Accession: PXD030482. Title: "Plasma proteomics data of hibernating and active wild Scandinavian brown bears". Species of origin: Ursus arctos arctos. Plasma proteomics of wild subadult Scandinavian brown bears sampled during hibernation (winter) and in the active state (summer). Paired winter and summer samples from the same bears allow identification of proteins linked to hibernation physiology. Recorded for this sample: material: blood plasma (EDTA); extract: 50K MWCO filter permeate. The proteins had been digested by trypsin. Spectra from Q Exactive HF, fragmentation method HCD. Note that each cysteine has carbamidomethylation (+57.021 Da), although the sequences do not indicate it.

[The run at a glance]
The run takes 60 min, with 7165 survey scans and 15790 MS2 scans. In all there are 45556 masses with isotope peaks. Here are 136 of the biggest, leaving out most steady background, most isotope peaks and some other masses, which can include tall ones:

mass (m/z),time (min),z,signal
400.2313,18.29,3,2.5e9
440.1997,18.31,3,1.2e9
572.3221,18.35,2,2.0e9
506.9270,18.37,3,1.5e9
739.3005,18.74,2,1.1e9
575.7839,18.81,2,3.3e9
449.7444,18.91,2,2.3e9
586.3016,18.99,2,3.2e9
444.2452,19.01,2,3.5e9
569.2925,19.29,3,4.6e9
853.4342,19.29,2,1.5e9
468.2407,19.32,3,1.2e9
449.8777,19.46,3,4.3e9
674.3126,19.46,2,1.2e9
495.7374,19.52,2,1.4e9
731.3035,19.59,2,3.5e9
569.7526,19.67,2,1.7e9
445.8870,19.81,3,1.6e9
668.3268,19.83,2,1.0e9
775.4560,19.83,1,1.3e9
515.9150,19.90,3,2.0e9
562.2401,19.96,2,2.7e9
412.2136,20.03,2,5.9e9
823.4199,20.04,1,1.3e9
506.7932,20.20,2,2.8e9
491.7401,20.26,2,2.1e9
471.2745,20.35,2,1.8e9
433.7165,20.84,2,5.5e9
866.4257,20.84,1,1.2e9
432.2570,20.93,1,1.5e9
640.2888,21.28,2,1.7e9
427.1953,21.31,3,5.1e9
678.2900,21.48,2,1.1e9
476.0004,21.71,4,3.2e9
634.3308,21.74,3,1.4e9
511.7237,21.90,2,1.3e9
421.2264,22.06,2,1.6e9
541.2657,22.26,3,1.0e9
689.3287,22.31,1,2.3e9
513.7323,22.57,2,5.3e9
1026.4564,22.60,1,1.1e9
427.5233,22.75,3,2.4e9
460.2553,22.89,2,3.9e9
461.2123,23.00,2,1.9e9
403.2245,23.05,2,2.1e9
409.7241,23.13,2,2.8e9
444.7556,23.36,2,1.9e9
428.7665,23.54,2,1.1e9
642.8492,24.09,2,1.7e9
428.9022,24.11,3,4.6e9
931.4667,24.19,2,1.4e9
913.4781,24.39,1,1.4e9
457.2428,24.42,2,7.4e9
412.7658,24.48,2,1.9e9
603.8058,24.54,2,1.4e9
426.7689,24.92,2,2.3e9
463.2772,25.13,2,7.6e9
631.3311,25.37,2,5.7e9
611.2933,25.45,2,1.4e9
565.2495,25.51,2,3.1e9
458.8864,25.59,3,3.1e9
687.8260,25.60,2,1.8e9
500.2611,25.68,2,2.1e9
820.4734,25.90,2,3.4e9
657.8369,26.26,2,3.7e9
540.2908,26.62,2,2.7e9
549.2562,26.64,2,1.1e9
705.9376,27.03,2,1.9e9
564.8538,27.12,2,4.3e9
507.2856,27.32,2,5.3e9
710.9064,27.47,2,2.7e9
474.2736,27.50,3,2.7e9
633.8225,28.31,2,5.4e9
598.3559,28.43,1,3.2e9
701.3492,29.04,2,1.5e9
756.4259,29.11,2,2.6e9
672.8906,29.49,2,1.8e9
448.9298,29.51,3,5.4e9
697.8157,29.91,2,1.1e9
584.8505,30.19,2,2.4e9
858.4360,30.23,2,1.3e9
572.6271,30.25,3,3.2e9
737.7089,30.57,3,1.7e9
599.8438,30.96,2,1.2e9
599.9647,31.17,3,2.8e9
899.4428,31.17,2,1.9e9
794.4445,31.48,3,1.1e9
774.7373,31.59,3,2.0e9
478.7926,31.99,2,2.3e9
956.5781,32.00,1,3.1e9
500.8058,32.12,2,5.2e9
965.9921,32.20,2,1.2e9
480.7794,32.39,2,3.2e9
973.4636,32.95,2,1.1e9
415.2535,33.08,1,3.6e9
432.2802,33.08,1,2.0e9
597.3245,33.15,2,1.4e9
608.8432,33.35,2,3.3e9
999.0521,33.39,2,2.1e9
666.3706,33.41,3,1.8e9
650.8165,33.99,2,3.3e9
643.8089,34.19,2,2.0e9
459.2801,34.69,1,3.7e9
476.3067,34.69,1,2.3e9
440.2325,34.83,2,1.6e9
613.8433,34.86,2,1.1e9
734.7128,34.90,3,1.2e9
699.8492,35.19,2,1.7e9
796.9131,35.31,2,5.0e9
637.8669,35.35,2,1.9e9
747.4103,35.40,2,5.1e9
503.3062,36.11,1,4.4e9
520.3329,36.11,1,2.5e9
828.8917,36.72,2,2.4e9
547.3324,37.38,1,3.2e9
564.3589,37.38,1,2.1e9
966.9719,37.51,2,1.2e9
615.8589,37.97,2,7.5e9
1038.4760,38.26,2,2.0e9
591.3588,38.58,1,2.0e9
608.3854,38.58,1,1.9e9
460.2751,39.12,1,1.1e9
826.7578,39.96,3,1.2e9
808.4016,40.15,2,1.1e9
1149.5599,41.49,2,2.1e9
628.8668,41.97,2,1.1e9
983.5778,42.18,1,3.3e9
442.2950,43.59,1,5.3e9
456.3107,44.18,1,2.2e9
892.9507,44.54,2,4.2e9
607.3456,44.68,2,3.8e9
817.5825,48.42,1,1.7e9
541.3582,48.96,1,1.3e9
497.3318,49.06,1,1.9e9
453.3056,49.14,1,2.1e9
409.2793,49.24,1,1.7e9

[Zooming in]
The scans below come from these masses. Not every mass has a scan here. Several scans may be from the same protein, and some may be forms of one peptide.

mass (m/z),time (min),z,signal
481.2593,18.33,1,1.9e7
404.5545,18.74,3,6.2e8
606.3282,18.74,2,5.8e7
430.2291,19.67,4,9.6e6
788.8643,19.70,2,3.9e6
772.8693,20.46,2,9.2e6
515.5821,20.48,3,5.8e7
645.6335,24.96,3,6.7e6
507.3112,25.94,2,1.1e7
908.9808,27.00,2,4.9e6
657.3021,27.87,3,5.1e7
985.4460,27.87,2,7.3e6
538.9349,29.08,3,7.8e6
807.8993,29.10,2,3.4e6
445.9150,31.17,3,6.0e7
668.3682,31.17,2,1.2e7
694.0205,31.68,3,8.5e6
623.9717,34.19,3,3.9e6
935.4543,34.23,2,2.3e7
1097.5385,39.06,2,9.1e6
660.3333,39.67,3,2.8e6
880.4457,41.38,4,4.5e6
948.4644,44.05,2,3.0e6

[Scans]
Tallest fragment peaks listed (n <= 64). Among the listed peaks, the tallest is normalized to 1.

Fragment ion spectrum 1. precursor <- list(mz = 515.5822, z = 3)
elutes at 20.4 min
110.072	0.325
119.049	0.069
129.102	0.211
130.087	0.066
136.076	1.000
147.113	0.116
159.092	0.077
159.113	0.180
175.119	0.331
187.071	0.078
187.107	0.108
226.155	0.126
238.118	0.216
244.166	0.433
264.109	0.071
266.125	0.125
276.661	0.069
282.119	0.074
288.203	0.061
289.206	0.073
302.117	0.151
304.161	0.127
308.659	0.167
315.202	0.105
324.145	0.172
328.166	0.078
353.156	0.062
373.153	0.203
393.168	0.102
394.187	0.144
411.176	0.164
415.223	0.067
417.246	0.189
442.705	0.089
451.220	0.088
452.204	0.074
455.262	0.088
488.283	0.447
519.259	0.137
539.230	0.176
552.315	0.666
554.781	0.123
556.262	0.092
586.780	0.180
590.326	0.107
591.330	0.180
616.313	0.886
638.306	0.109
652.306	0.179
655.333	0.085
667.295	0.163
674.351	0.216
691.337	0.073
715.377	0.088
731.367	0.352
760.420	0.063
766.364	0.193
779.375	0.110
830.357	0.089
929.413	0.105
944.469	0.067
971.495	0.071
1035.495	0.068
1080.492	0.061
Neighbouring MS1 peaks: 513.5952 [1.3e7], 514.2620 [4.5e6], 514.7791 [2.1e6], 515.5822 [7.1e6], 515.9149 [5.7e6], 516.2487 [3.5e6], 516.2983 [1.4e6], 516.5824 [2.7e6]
Putative peptide: VSWHQQYPGM[+15.9949]APK (99%)
Peak labels: 147.113 y(1) | 244.166 y(2) | 315.202 y(3) | 519.259 y(5) | 616.313 y(6) | 308.659 y(6)^2 | 779.375 y(7) | 1035.495 y(9) | 586.780 y(10)^2 | 187.107 b(2) | 638.306 b(5) | 766.364 b(6) | 129.102 y(1)-18 | 130.087 y(1)-17 | 226.155 y(2)-18 | 455.262 y(5)-64 | 552.315 y(6)-64 | 276.661 y(6)-64^2 | 715.377 y(7)-64 | 971.495 y(9)-64 | 554.781 y(10)-64^2 | 159.113 a(2) | 302.117 internal PGM[+15.9949] | 373.153 internal PGM[+15.9949]A | 393.168 internal SWH-18 | 411.176 internal SWH | 452.204 internal WHQ | 110.072 immonium H | 136.076 immonium Y | 159.092 immonium W
Probably mixed in: IGSHAGEYGGEALER, charge 3, m/z 515.91; its peaks: 175.119 y(1) | 304.161 y(2) | 417.246 y(3) | 488.283 y(4) | 652.306 b(7) | 674.351 y(6) | 731.367 y(7) | 929.413 b(10) | 1080.492 y(10)

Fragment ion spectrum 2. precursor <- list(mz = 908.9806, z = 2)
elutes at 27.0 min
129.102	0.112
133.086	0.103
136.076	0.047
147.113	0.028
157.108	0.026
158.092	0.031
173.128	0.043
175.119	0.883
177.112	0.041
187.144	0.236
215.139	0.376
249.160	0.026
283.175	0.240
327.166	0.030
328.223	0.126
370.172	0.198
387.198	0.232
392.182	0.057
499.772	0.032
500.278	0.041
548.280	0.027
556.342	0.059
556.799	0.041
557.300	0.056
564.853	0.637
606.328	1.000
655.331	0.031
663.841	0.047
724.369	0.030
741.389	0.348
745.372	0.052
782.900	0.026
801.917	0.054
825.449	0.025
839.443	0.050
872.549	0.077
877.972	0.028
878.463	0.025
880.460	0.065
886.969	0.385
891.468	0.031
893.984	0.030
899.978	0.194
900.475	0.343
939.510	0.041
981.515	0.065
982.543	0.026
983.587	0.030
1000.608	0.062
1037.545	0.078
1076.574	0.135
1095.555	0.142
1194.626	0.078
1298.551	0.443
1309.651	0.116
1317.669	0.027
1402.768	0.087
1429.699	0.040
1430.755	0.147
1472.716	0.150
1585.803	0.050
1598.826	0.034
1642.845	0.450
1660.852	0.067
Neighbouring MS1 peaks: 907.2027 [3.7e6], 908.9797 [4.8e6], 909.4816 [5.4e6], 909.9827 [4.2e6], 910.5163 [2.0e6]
Putative peptide: TLIYDVNTRPSGIPDR (99%)
Peak labels: 175.119 y(1) | 387.198 y(3) | 500.278 y(4) | 557.300 y(5) | 741.389 y(7) | 499.772 y(9)^2 | 556.799 y(10)^2 | 606.328 y(11)^2 | 663.841 y(12)^2 | 745.372 y(13)^2 | 801.917 y(14)^2 | 215.139 b(2) | 328.223 b(3) | 1076.574 b(9) | 1317.669 b(12) | 1430.755 b(13) | 1642.845 b(15) | 157.108 y(1)-18 | 158.092 y(1)-17 | 370.172 y(3)-17 | 724.369 y(7)-17 | 880.460 y(8)-17 | 981.515 y(9)-17 | 1095.555 y(10)-17 | 548.280 y(10)-17^2 | 1194.626 y(11)-17 | 1309.651 y(12)-17 | 655.331 y(12)-17^2 | 1472.716 y(13)-17 | 1585.803 y(14)-17 | 187.144 a(2) | 1402.768 a(13) | 899.978 precursor-18^2 | 900.475 precursor-17^2 | 392.182 internal IYD | 136.076 immonium Y

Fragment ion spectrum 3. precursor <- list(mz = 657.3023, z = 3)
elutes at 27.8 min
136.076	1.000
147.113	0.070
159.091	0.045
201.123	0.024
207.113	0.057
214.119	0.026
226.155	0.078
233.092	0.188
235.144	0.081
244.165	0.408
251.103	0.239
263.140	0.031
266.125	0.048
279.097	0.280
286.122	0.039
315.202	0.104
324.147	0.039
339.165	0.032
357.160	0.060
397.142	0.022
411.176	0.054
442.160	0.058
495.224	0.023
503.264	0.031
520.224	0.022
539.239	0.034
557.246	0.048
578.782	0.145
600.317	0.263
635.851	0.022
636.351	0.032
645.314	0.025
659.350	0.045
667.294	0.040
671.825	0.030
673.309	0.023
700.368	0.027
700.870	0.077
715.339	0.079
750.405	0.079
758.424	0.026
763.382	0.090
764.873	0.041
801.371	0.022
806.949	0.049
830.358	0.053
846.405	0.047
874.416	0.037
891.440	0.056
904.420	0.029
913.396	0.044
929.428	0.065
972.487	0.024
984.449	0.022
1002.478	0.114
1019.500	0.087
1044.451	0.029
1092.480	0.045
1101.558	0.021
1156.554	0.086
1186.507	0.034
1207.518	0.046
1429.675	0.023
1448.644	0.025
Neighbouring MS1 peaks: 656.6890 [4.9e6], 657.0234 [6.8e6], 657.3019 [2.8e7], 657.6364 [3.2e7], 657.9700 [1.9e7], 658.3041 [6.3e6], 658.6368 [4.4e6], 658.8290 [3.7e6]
Compared with scan 1, this peptide measures about 425.16 Da heavier. Recurring here: scan 1's y(1), y(2) and y(3).
Putative peptide: YN[+0.9840]YVSWHQQYPGMAPK (98%)
Peak labels: 147.113 y(1) | 244.165 y(2) | 315.202 y(3) | 503.264 y(5) | 600.317 y(6) | 763.382 y(7) | 891.440 y(8) | 1019.500 y(9) | 1156.554 y(10) | 578.782 y(10)^2 | 671.825 y(11)^2 | 1429.675 y(12) | 715.339 y(12)^2 | 764.873 y(13)^2 | 846.405 y(14)^2 | 279.097 b(2) | 442.160 b(3) | 1207.518 b(9) | 226.155 y(2)-18 | 874.416 y(8)-17 | 1002.478 y(9)-17 | 251.103 a(2) | 235.144 internal YV-28 | 263.140 internal YV | 266.125 internal HQ | 286.122 internal PGM | 324.147 internal WH | 357.160 internal PGMA | 411.176 internal SWH | 539.239 internal SWHQ | 557.246 internal HQQY | 136.076 immonium Y | 159.091 immonium W

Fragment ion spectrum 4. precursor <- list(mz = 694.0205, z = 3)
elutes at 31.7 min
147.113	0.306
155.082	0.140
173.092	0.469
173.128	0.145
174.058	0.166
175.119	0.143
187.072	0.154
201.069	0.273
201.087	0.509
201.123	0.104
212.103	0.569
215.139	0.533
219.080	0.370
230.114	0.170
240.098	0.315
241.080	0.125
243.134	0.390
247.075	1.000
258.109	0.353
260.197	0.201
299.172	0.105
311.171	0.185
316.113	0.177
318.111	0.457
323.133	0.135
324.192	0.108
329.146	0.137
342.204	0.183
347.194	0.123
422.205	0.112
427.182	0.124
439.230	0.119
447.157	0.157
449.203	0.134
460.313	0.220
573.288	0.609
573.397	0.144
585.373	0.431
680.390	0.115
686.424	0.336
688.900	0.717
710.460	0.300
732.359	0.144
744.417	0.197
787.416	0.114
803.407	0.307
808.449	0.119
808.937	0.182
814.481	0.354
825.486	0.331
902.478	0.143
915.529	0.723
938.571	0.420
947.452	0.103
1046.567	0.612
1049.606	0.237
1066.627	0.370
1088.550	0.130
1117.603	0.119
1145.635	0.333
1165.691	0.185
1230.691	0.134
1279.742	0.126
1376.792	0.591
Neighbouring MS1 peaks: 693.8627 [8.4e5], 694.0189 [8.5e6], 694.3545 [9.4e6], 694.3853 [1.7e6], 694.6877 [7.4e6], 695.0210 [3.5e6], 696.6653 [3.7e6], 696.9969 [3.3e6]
Putative peptide: MDAEQEPNVQLDHLSLLK (99%)
Peak labels: 147.113 y(1) | 260.197 y(2) | 460.313 y(4) | 573.397 y(5) | 710.460 y(6) | 825.486 y(7) | 938.571 y(8) | 1066.627 y(9) | 1165.691 y(10) | 1279.742 y(11) | 1376.792 y(12) | 688.900 y(12)^2 | 247.075 b(2) | 318.111 b(3) | 447.157 b(4) | 808.449 y(7)-17 | 1049.606 y(9)-17 | 680.390 y(12)-17^2 | 744.417 y(13)-18^2 | 808.937 y(14)-17^2 | 219.080 a(2) | 311.171 internal PNV | 316.113 internal DAE | 329.146 internal AEQ | 439.230 internal PNVQ

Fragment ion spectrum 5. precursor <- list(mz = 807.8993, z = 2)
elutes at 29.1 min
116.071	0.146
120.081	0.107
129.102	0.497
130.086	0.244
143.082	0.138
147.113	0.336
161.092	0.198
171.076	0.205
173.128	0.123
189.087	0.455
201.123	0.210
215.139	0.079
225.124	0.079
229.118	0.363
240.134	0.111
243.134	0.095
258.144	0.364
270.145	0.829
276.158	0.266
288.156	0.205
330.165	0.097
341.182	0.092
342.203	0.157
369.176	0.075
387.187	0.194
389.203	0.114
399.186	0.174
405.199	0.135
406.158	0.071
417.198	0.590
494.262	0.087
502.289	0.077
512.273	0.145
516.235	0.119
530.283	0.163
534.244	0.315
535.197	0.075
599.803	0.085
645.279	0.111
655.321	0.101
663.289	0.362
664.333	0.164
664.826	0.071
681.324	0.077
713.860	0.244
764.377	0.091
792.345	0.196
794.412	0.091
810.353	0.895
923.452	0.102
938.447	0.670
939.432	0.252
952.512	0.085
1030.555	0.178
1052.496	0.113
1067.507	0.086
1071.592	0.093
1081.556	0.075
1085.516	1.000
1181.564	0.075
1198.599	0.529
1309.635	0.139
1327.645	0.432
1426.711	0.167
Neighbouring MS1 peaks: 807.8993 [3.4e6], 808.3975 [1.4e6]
Putative peptide: STVELFKFEEEEK (99%)
Peak labels: 147.113 y(1) | 276.158 y(2) | 405.199 y(3) | 534.244 y(4) | 663.289 y(5) | 810.353 y(6) | 938.447 y(7) | 1085.516 y(8) | 1198.599 y(9) | 599.803 y(9)^2 | 1327.645 y(10) | 1426.711 y(11) | 713.860 y(11)^2 | 764.377 y(12)^2 | 189.087 b(2) | 288.156 b(3) | 417.198 b(4) | 530.283 b(5) | 952.512 b(8) | 1081.556 b(9) | 129.102 y(1)-18 | 130.086 y(1)-17 | 258.144 y(2)-18 | 387.187 y(3)-18 | 516.235 y(4)-18 | 645.279 y(5)-18 | 792.345 y(6)-18 | 1067.507 y(8)-18 | 1181.564 y(9)-17 | 1309.635 y(10)-18 | 655.321 y(10)-18^2 | 171.076 b(2)-18 | 270.145 b(3)-18 | 399.186 b(4)-18 | 512.273 b(5)-18 | 161.092 a(2) | 389.203 a(4) | 502.289 a(5) | 173.128 internal TV-28 | 201.123 internal TV | 215.139 internal EL-28 | 225.124 internal EL-18 | 229.118 internal VE | 243.134 internal EL | 330.165 internal TVE | 342.203 internal VEL | 406.158 internal FEE | 120.081 immonium F

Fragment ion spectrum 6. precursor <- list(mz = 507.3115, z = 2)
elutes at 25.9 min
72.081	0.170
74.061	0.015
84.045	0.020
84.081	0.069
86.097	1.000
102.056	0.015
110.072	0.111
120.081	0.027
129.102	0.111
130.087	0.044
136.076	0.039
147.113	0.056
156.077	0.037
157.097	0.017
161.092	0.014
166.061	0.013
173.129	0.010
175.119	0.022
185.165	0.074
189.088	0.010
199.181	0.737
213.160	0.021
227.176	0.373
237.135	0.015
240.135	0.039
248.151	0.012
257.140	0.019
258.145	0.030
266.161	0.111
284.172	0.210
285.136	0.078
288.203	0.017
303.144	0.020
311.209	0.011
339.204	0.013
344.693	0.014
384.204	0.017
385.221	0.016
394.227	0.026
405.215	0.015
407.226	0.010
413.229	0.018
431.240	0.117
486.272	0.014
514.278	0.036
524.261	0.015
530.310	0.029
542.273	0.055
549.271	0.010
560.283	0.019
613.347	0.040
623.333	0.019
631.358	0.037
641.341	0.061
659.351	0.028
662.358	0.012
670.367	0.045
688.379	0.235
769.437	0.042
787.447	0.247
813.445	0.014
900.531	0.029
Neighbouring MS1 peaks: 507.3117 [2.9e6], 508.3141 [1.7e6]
Putative peptide: LLVGTVFHK (99%)
Peak labels: 147.113 y(1) | 284.172 y(2) | 431.240 y(3) | 530.310 y(4) | 631.358 y(5) | 688.379 y(6) | 344.693 y(6)^2 | 787.447 y(7) | 394.227 y(7)^2 | 900.531 y(8) | 227.176 b(2) | 129.102 y(1)-18 | 130.087 y(1)-17 | 266.161 y(2)-18 | 413.229 y(3)-18 | 613.347 y(5)-18 | 670.367 y(6)-18 | 769.437 y(7)-18 | 385.221 y(7)-18^2 | 199.181 a(2) | 157.097 internal VG | 185.165 internal LV-28 | 213.160 internal LV | 240.135 internal VGT-18 | 257.140 internal FH-28 | 258.145 internal VGT | 285.136 internal FH | 384.204 internal VFH | 405.215 internal GTVF | 72.081 immonium V | 74.061 immonium T | 84.081 immonium K-17 | 86.097 immonium L/I | 110.072 immonium H | 120.081 immonium F

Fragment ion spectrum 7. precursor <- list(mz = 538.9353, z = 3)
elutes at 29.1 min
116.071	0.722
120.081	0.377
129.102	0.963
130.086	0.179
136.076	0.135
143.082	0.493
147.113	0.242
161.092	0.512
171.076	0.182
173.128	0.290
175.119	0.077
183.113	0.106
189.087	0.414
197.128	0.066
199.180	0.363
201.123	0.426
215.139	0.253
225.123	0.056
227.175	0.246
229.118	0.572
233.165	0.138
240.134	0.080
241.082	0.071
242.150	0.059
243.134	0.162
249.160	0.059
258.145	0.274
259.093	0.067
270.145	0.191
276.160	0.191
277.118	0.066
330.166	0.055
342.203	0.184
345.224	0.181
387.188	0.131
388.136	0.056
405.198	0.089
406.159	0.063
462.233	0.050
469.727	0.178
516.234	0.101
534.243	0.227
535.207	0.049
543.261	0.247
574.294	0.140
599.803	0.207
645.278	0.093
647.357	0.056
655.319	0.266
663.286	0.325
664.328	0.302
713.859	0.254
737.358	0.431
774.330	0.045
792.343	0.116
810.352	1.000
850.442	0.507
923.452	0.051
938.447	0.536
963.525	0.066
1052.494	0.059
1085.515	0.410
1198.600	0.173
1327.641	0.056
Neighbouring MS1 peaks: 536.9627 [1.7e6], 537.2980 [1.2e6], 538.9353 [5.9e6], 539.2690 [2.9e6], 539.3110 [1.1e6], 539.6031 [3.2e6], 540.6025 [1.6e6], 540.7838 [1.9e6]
The same neutral mass as scan 5, in a different charge state and at about the same time. The peaks in common include scan 5's y(5), y(6), y(7), y(8), y(9), y(9)^2, y(10) and y(11)^2.
Putative peptide: STVELFKFEEEEK (99%)
Peak labels: 147.113 y(1) | 405.198 y(3) | 534.243 y(4) | 663.286 y(5) | 810.352 y(6) | 938.447 y(7) | 469.727 y(7)^2 | 1085.515 y(8) | 543.261 y(8)^2 | 1198.600 y(9) | 599.803 y(9)^2 | 1327.641 y(10) | 664.328 y(10)^2 | 713.859 y(11)^2 | 189.087 b(2) | 129.102 y(1)-18 | 130.086 y(1)-17 | 258.145 y(2)-18 | 387.188 y(3)-18 | 516.234 y(4)-18 | 645.278 y(5)-18 | 792.343 y(6)-18 | 655.319 y(10)-18^2 | 171.076 b(2)-18 | 270.145 b(3)-18 | 161.092 a(2) | 173.128 internal TV-28 | 183.113 internal TV-18 | 201.123 internal TV | 215.139 internal EL-28 | 225.123 internal EL-18 | 229.118 internal VE | 241.082 internal EE-18 | 243.134 internal EL | 259.093 internal EE | 277.118 internal FE | 330.166 internal TVE | 342.203 internal VEL | 388.136 internal EEE | 406.159 internal FEE | 535.207 internal FEEE | 120.081 immonium F

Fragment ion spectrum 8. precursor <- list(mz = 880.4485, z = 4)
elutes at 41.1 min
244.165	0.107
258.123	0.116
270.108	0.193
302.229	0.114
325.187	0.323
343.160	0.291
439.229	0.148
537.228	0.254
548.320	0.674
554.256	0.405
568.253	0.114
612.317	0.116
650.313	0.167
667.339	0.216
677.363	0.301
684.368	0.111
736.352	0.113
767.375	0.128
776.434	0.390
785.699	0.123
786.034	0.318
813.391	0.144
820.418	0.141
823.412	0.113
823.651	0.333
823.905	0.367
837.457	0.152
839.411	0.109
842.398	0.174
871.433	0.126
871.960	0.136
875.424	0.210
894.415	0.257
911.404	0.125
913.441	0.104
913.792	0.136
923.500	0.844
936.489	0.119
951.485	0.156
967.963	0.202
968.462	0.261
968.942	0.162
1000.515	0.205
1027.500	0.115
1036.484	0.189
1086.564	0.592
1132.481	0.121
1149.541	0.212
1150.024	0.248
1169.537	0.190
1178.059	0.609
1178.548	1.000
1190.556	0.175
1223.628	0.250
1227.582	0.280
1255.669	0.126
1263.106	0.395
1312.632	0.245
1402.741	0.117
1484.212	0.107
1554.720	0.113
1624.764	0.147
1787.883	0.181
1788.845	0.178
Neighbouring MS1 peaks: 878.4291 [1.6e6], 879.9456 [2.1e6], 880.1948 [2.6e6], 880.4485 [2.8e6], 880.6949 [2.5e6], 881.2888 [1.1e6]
Putative peptide: LLPNLNDIVAVGPEHFYATNDHYFVEPYLR picked at isotope +2 (95%)
Peak labels: 548.320 y(4) | 677.363 y(5) | 776.434 y(6) | 923.500 y(7) | 1086.564 y(8) | 1223.628 y(9) | 612.317 y(9)^2 | 1624.764 y(13) | 894.415 y(14)^2 | 967.963 y(15)^2 | 1036.484 y(16)^2 | 1149.541 y(18)^2 | 1178.059 y(19)^2 | 785.699 y(19)^3 | 1227.582 y(20)^2 | 1263.106 y(21)^2 | 842.398 y(21)^3 | 1312.632 y(22)^2 | 875.424 y(22)^3 | 1027.500 y(16)-18^2 | 1169.537 y(19)-17^2 | 325.187 internal LPN | 343.160 internal LND | 439.229 internal PNLN | 554.256 internal PNLND | 667.339 internal PNLNDI | 786.034 y(19)^3 M+1 | 968.462 y(15)^2 M+1

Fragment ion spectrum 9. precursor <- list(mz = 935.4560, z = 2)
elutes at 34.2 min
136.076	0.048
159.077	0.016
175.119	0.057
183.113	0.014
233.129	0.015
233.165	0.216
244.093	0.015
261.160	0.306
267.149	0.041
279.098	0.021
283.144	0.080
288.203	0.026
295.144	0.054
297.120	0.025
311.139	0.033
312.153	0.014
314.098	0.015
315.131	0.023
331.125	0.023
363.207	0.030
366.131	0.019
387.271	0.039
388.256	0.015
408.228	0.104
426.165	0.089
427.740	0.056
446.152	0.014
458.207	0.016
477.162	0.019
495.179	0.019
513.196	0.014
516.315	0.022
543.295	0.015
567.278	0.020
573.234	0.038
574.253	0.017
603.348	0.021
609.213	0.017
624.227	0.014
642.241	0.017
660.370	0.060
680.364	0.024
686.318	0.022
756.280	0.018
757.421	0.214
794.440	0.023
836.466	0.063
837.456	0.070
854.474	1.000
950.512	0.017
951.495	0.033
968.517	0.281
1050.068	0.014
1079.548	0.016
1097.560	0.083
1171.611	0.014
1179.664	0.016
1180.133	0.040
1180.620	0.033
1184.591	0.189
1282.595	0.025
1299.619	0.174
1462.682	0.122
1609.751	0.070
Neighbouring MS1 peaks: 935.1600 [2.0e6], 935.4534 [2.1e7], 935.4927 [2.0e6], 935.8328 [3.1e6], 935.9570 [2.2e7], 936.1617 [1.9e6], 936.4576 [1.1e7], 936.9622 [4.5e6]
Putative peptide: IFFYDSENPPGSEVIR (99%)
Peak labels: 175.119 y(1) | 288.203 y(2) | 387.271 y(3) | 516.315 y(4) | 603.348 y(5) | 660.370 y(6) | 757.421 y(7) | 854.474 y(8) | 427.740 y(8)^2 | 968.517 y(9) | 1097.560 y(10) | 1184.591 y(11) | 1299.619 y(12) | 1462.682 y(13) | 1609.751 y(14) | 261.160 b(2) | 408.228 b(3) | 686.318 b(5) | 836.466 y(8)-18 | 950.512 y(9)-18 | 951.495 y(9)-17 | 1079.548 y(10)-18 | 1282.595 y(12)-17 | 233.165 a(2) | 244.093 internal EN | 267.149 internal FF-28 | 279.098 internal YD | 283.144 internal FY-28 | 295.144 internal FF | 311.139 internal FY | 331.125 internal SEN | 366.131 internal YDS | 426.165 internal FYD | 446.152 internal DSEN | 458.207 internal FFY | 513.196 internal FYDS | 567.278 internal PPGSEV | 573.234 internal FFYD | 136.076 immonium Y

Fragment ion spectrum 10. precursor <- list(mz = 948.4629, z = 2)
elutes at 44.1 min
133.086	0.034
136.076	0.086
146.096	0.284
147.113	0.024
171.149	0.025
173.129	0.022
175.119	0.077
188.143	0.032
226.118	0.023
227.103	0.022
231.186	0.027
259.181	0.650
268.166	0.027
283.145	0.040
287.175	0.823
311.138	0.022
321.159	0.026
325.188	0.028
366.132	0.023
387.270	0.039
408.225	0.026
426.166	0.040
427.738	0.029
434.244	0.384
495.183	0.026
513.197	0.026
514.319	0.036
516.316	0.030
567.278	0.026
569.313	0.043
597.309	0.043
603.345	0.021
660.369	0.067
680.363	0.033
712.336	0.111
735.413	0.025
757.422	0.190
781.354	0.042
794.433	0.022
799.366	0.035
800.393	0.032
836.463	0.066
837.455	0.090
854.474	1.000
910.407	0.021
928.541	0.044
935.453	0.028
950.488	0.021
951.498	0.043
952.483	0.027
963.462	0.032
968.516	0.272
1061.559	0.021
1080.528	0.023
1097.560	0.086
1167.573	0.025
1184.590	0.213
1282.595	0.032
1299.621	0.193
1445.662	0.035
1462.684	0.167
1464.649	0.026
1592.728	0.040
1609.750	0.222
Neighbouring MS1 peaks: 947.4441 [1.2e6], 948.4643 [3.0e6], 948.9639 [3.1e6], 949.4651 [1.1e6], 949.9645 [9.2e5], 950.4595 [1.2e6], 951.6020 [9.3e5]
Against scan 9, the neutral mass is about 26.01 Da heavier. Shared peaks include scan 9's y(8), y(8)^2, y(9), y(10), y(11), y(12), y(13) and y(14). Moved by the same mass: scan 9's b(2) to 287.175, b(3) to 434.244, b(5) to 712.336.
Putative peptide: [+26.0157]-IFFYDSENPPGSEVIR (90%)
Peak labels: 175.119 y(1) | 387.270 y(3) | 516.316 y(4) | 603.345 y(5) | 660.369 y(6) | 757.422 y(7) | 854.474 y(8) | 427.738 y(8)^2 | 968.516 y(9) | 1097.560 y(10) | 1184.590 y(11) | 1299.621 y(12) | 1462.684 y(13) | 1609.750 y(14) | 287.175 b(2) | 434.244 b(3) | 597.309 b(4) | 712.336 b(5) | 799.366 b(6) | 836.463 y(8)-18 | 837.455 y(8)-17 | 951.498 y(9)-17 | 1080.528 y(10)-17 | 1167.573 y(11)-17 | 1282.595 y(12)-17 | 1445.662 y(13)-17 | 1592.728 y(14)-17 | 781.354 b(6)-18 | 910.407 b(7)-18 | 259.181 a(2) | 569.313 a(4) | 283.145 internal FY-28 | 311.138 internal FY | 366.132 internal YDS | 426.166 internal FYD | 513.197 internal FYDS | 567.278 internal PPGSEV | 136.076 immonium Y

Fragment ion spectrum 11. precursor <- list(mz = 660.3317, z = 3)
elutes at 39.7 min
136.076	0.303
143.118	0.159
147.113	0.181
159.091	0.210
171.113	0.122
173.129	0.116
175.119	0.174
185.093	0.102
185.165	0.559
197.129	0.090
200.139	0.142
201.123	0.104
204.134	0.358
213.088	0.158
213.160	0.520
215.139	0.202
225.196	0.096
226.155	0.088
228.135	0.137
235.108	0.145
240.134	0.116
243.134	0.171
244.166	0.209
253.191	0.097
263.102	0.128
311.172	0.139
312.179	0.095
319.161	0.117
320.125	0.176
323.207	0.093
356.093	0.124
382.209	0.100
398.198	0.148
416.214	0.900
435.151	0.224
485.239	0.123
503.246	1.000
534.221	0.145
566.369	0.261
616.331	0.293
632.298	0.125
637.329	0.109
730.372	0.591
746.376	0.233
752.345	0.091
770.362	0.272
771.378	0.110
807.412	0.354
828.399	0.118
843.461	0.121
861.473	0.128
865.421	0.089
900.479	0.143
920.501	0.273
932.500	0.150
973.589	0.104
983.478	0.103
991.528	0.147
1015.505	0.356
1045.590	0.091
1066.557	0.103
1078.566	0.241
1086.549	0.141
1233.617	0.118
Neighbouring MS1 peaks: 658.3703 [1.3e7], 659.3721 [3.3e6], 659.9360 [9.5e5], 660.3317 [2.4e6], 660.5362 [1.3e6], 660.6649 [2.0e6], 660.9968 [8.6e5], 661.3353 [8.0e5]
Putative peptide: VLVDGFDFAN[+0.9840]GINISPDGK (99%)
Peak labels: 147.113 y(1) | 204.134 y(2) | 319.161 y(3) | 416.214 y(4) | 503.246 y(5) | 616.331 y(6) | 730.372 y(7) | 843.461 y(8) | 900.479 y(9) | 1015.505 y(10) | 1086.549 y(11) | 1233.617 y(12) | 213.160 b(2) | 746.376 b(7) | 485.239 y(5)-18 | 185.165 a(2) | 143.118 internal GI-28 | 171.113 internal GI | 173.129 internal IS-28 | 185.093 internal SP | 200.139 internal IN-28 | 201.123 internal IS | 213.088 internal PD | 228.135 internal IN | 235.108 internal FD-28 | 263.102 internal FD | 320.125 internal DGF | 435.151 internal DGFD

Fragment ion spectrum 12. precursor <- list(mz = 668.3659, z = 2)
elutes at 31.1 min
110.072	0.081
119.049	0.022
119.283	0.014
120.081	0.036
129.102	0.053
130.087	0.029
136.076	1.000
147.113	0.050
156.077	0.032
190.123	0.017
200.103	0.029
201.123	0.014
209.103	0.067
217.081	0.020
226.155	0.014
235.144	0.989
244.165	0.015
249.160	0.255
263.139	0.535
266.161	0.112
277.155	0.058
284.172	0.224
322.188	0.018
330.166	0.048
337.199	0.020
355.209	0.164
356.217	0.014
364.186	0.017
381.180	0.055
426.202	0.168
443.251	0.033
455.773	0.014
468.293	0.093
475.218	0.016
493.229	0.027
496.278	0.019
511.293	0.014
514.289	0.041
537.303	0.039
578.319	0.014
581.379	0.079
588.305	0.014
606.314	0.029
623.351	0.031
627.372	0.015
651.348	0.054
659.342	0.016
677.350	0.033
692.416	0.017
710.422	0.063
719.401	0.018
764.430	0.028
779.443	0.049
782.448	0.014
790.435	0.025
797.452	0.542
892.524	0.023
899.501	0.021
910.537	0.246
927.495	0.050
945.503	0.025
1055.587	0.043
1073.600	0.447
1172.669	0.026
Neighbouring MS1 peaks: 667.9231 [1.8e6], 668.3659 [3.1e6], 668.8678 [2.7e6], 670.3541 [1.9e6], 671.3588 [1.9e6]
Putative peptide: YVYISELLAHK (90%)
Peak labels: 147.113 y(1) | 284.172 y(2) | 355.209 y(3) | 468.293 y(4) | 581.379 y(5) | 710.422 y(6) | 797.452 y(7) | 910.537 y(8) | 455.773 y(8)^2 | 1073.600 y(9) | 537.303 y(9)^2 | 1172.669 y(10) | 263.139 b(2) | 426.202 b(3) | 129.102 y(1)-18 | 130.087 y(1)-17 | 266.161 y(2)-18 | 337.199 y(3)-18 | 692.416 y(6)-18 | 779.443 y(7)-18 | 892.524 y(8)-18 | 1055.587 y(9)-18 | 578.319 y(10)-17^2 | 235.144 a(2) | 201.123 internal IS | 209.103 internal AH | 217.081 internal SE | 249.160 internal YI-28 | 277.155 internal YI | 322.188 internal LAH | 330.166 internal ISE | 356.217 internal ELL | 364.186 internal YIS | 443.251 internal ISEL | 493.229 internal YISE | 110.072 immonium H | 136.076 immonium Y

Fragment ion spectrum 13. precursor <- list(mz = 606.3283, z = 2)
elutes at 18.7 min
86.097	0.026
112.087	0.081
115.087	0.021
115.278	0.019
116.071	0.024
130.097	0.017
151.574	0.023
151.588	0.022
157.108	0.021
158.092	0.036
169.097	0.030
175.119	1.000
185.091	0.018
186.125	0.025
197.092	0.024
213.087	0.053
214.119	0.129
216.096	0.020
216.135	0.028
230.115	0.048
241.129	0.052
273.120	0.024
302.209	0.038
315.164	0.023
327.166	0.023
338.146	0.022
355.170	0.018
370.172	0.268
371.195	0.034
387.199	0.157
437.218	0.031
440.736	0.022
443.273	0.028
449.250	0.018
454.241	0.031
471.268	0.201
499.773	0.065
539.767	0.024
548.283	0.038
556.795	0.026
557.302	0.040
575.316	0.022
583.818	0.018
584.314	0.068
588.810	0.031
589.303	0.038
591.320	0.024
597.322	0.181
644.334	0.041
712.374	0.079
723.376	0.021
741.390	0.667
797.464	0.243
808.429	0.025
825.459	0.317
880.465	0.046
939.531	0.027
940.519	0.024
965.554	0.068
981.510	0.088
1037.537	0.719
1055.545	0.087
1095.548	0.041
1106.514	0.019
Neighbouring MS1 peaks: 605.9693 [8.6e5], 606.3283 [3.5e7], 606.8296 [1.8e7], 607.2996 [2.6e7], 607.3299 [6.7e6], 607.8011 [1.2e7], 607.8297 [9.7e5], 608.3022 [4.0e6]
Relative to scan 2, the neutral mass is about 605.30 Da lighter. The peaks in common include scan 2's y(1), y(3), y(5), y(7), y(9)^2 and y(10)^2. Moved by the same mass: scan 2's b(9) to 471.268 (b(4) here), b(12) to 712.374 (b(7) here), b(13) to 825.459 (b(8) here), b(15) to 1037.537 (b(10) here).
Putative peptide: VNTRPSGIPDR (99%)
Peak labels: 175.119 y(1) | 387.199 y(3) | 557.302 y(5) | 644.334 y(6) | 741.390 y(7) | 371.195 y(7)^2 | 449.250 y(8)^2 | 499.773 y(9)^2 | 556.795 y(10)^2 | 214.119 b(2) | 315.164 b(3) | 471.268 b(4) | 712.374 b(7) | 825.459 b(8) | 1037.537 b(10) | 157.108 y(1)-18 | 158.092 y(1)-17 | 273.120 y(2)-17 | 370.172 y(3)-17 | 723.376 y(7)-18 | 880.465 y(8)-17 | 440.736 y(8)-17^2 | 981.510 y(9)-17 | 1095.548 y(10)-17 | 548.283 y(10)-17^2 | 197.092 b(2)-17 | 454.241 b(4)-17 | 808.429 b(8)-17 | 186.125 a(2) | 443.273 a(4) | 797.464 a(8) | 597.322 precursor-18^2 | 185.091 internal PS | 213.087 internal PD | 216.096 internal NT | 86.097 immonium L/I | 112.087 immonium R-17

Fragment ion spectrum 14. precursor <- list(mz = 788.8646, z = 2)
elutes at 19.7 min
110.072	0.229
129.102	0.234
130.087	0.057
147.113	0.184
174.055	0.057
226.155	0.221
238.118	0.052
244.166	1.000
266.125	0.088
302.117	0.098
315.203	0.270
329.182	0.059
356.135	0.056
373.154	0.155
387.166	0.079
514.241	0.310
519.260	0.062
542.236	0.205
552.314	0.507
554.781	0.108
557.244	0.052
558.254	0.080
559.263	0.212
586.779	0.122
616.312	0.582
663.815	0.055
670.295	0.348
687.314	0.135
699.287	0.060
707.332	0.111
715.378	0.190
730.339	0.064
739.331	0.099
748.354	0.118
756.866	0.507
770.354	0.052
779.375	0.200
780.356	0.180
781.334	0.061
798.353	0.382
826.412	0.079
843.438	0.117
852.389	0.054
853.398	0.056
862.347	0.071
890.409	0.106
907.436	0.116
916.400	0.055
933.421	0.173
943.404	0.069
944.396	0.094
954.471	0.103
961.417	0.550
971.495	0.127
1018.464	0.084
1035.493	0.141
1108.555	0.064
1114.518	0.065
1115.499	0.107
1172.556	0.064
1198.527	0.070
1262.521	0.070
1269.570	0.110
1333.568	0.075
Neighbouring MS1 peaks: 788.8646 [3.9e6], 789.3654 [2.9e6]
Compared with scan 1, this peptide measures about 31.99 Da heavier. Shared peaks include that scan's y(1), y(2), y(3), y(5), y(6), y(7), y(9) and y(10)^2. Moved by the same mass: that scan's b(5) to 670.295, b(6) to 798.353.
Putative peptide: VSW[+31.9898]HQQYPGM[+15.9949]APK (85%); else VSW[+31.9898]HQQYP[+15.9949]GMAPK (5%)
Too few site-determining ions to place the modification firmly.
Peak labels, assuming the first: 147.113 y(1) | 244.166 y(2) | 315.203 y(3) | 519.260 y(5) | 616.312 y(6) | 779.375 y(7) | 907.436 y(8) | 1035.493 y(9) | 1172.556 y(10) | 586.779 y(10)^2 | 739.331 y(12)^2 | 542.236 b(4) | 670.295 b(5) | 798.353 b(6) | 961.417 b(7) | 1115.499 b(9) | 558.254 b(9)^2 | 1262.521 b(10) | 1333.568 b(11) | 129.102 y(1)-18 | 130.087 y(1)-17 | 226.155 y(2)-18 | 552.314 y(6)-64 | 715.378 y(7)-64 | 843.438 y(8)-64 | 890.409 y(8)-17 | 971.495 y(9)-64 | 1018.464 y(9)-17 | 1108.555 y(10)-64 | 554.781 y(10)-64^2 | 707.332 y(12)-64^2 | 387.166 b(3)-18 | 781.334 b(6)-17 | 943.404 b(7)-18 | 944.396 b(7)-17 | 1198.527 b(10)-64 | 1269.570 b(11)-64 | 514.241 a(4) | 770.354 a(6) | 933.421 a(7) | 756.866 precursor-64^2 | 780.356 precursor-17^2 | 266.125 internal HQ | 302.117 internal PGM[+15.9949] | 356.135 internal W[+31.9898]H | 373.154 internal PGM[+15.9949]A | 557.244 internal HQQY | 110.072 immonium H

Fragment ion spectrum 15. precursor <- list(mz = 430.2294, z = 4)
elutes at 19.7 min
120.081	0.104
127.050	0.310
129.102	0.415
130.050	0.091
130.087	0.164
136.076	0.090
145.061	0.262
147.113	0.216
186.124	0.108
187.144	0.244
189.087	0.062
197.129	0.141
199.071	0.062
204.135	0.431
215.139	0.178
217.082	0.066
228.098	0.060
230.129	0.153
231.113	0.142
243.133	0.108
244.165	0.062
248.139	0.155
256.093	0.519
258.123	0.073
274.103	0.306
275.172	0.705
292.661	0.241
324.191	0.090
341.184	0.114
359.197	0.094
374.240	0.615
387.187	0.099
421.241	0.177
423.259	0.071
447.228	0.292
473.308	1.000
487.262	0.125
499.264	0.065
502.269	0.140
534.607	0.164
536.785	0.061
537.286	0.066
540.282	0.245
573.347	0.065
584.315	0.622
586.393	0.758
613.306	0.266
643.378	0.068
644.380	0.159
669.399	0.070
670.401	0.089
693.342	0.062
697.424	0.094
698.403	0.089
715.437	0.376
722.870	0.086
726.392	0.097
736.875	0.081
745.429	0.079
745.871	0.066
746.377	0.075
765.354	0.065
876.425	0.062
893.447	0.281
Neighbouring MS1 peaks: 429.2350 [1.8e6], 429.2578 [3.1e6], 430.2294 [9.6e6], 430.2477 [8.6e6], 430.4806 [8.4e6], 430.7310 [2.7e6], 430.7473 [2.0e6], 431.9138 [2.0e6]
Putative peptide: VNTRPSGIPDRFSGSK (85%)
Peak labels: 147.113 y(1) | 341.184 y(6)^2 | 893.447 y(8) | 447.228 y(8)^2 | 502.269 y(14)^3 | 540.282 y(15)^3 | 129.102 y(1)-18 | 130.087 y(1)-17 | 876.425 y(8)-17 | 186.124 a(2) | 120.081 immonium F
Probably mixed in: GSELVVAGK, charge 2, m/z 430.25; its peaks: 145.061 b(2) | 204.135 y(2) | 274.103 b(3) | 275.172 y(3) | 374.240 y(4) | 387.187 b(4) | 473.308 y(5) | 586.393 y(6) | 715.437 y(7)

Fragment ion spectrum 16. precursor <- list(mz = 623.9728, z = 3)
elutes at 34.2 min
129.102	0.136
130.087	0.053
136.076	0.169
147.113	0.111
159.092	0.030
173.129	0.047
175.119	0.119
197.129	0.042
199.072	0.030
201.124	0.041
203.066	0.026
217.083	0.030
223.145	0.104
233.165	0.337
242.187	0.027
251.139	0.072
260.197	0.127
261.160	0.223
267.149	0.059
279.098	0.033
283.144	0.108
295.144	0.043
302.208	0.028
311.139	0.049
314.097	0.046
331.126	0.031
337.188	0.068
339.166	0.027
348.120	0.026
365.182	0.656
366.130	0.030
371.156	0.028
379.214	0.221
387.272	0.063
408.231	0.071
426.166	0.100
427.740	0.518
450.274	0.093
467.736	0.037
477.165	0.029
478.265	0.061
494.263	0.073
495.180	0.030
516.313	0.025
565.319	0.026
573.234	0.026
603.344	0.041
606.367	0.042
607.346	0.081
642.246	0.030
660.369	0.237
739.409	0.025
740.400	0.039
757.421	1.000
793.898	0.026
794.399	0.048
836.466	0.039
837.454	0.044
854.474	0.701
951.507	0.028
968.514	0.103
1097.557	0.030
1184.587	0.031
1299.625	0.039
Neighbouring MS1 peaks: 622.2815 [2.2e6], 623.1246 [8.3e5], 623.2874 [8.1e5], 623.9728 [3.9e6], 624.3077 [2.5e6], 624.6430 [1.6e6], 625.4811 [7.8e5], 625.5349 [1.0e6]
The same neutral mass as scan 9, in a different charge state and at about the same time. The peaks in common include that scan's y(6), y(7), y(8), y(8)^2, y(9), y(10), y(11) and y(12).
Putative peptide: IFFYDSENPPGSEVIR (99%)
Peak labels: 175.119 y(1) | 387.272 y(3) | 516.313 y(4) | 603.344 y(5) | 660.369 y(6) | 757.421 y(7) | 379.214 y(7)^2 | 854.474 y(8) | 427.740 y(8)^2 | 968.514 y(9) | 1097.557 y(10) | 1184.587 y(11) | 1299.625 y(12) | 261.160 b(2) | 408.231 b(3) | 739.409 y(7)-18 | 740.400 y(7)-17 | 836.466 y(8)-18 | 837.454 y(8)-17 | 233.165 a(2) | 199.072 internal SE-18 | 203.066 internal DS | 217.083 internal SE | 267.149 internal FF-28 | 279.098 internal YD | 283.144 internal FY-28 | 295.144 internal FF | 311.139 internal FY | 331.126 internal SEN | 339.166 internal PPGS | 348.120 internal YDS-18 | 366.130 internal YDS | 371.156 internal PGSE | 426.166 internal FYD | 573.234 internal FFYD | 136.076 immonium Y

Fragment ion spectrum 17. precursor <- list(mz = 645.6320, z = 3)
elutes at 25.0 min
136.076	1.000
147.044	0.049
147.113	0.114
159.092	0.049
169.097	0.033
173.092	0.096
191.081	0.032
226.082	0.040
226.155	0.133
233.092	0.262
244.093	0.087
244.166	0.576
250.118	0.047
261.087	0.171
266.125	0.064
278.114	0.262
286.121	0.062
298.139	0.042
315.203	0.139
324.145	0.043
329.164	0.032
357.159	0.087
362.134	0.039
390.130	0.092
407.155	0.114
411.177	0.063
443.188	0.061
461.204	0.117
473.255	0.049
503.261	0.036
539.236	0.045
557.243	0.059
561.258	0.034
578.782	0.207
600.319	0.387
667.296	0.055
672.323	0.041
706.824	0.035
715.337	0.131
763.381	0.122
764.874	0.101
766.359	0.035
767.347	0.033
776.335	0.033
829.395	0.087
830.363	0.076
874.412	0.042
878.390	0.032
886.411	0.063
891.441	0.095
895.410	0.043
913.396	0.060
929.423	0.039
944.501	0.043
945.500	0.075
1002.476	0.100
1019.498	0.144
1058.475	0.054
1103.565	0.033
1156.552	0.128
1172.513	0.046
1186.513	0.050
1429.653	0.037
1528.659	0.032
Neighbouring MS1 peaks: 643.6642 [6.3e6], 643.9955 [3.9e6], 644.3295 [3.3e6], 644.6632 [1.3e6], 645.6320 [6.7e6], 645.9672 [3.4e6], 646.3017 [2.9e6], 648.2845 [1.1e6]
Putative peptide: no peptide assigned

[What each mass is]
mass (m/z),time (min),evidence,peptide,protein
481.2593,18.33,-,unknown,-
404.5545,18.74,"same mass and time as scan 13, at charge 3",VNTRPSGIPDR,Ig-like domain-containing protein (A0A452QA44)
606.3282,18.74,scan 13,VNTRPSGIPDR,Ig-like domain-containing protein (A0A452QA44)
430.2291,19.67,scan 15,VNTRPSGIPDRFSGSK,Ig-like domain-containing protein (A0A452QA44)
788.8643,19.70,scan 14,VSW[+31.9898]HQQYPGM[+15.9949]APK (site uncertain),Ig-like domain-containing protein (A0A452QA44)
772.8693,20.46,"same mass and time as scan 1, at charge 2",VSWHQQYPGM[+15.9949]APK,Ig-like domain-containing protein (A0A452QA44)
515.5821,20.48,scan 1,VSWHQQYPGM[+15.9949]APK,Ig-like domain-containing protein (A0A452QA44)
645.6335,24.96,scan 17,unknown,-
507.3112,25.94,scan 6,LLVGTVFHK,PON1
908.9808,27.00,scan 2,TLIYDVNTRPSGIPDR,Ig-like domain-containing protein (A0A452QA44)
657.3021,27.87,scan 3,YN[+0.9840]YVSWHQQYPGMAPK,a variant or close relative of Ig-like domain-containing protein (A0A452QA44)
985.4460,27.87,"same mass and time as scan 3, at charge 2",YN[+0.9840]YVSWHQQYPGMAPK,a variant or close relative of Ig-like domain-containing protein (A0A452QA44)
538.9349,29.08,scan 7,STVELFKFEEEEK,PON1
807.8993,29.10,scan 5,STVELFKFEEEEK,PON1
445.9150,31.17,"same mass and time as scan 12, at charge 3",YVYISELLAHK,PON1
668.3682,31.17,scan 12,YVYISELLAHK,PON1
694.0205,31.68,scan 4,MDAEQEPNVQLDHLSLLK,NUCB1
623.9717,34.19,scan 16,IFFYDSENPPGSEVIR,PON1
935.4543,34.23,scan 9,IFFYDSENPPGSEVIR,PON1
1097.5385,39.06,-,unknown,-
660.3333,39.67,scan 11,VLVDGFDFAN[+0.9840]GINISPDGK,PON1
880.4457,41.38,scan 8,LLPNLNDIVAVGPEHFYATNDHYFVEPYLR picked at isotope +2,PON1
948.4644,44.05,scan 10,[+26.0157]-IFFYDSENPPGSEVIR,PON1

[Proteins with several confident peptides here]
- Scans 1, 2, 3, 13, 14 and 15: 5 peptides of Ig-like domain-containing protein (A0A452QA44, Ursus americanus) or of its close relatives.
- Scans 5, 6, 7, 8, 9, 10, 11, 12 and 16: 6 peptides of Paraoxonase (PON1, A0A452QQ23, Ursus americanus). These scans cover residues 139-151, 163-192, 215-244, 291-306 and 341-349 of its 355 residues.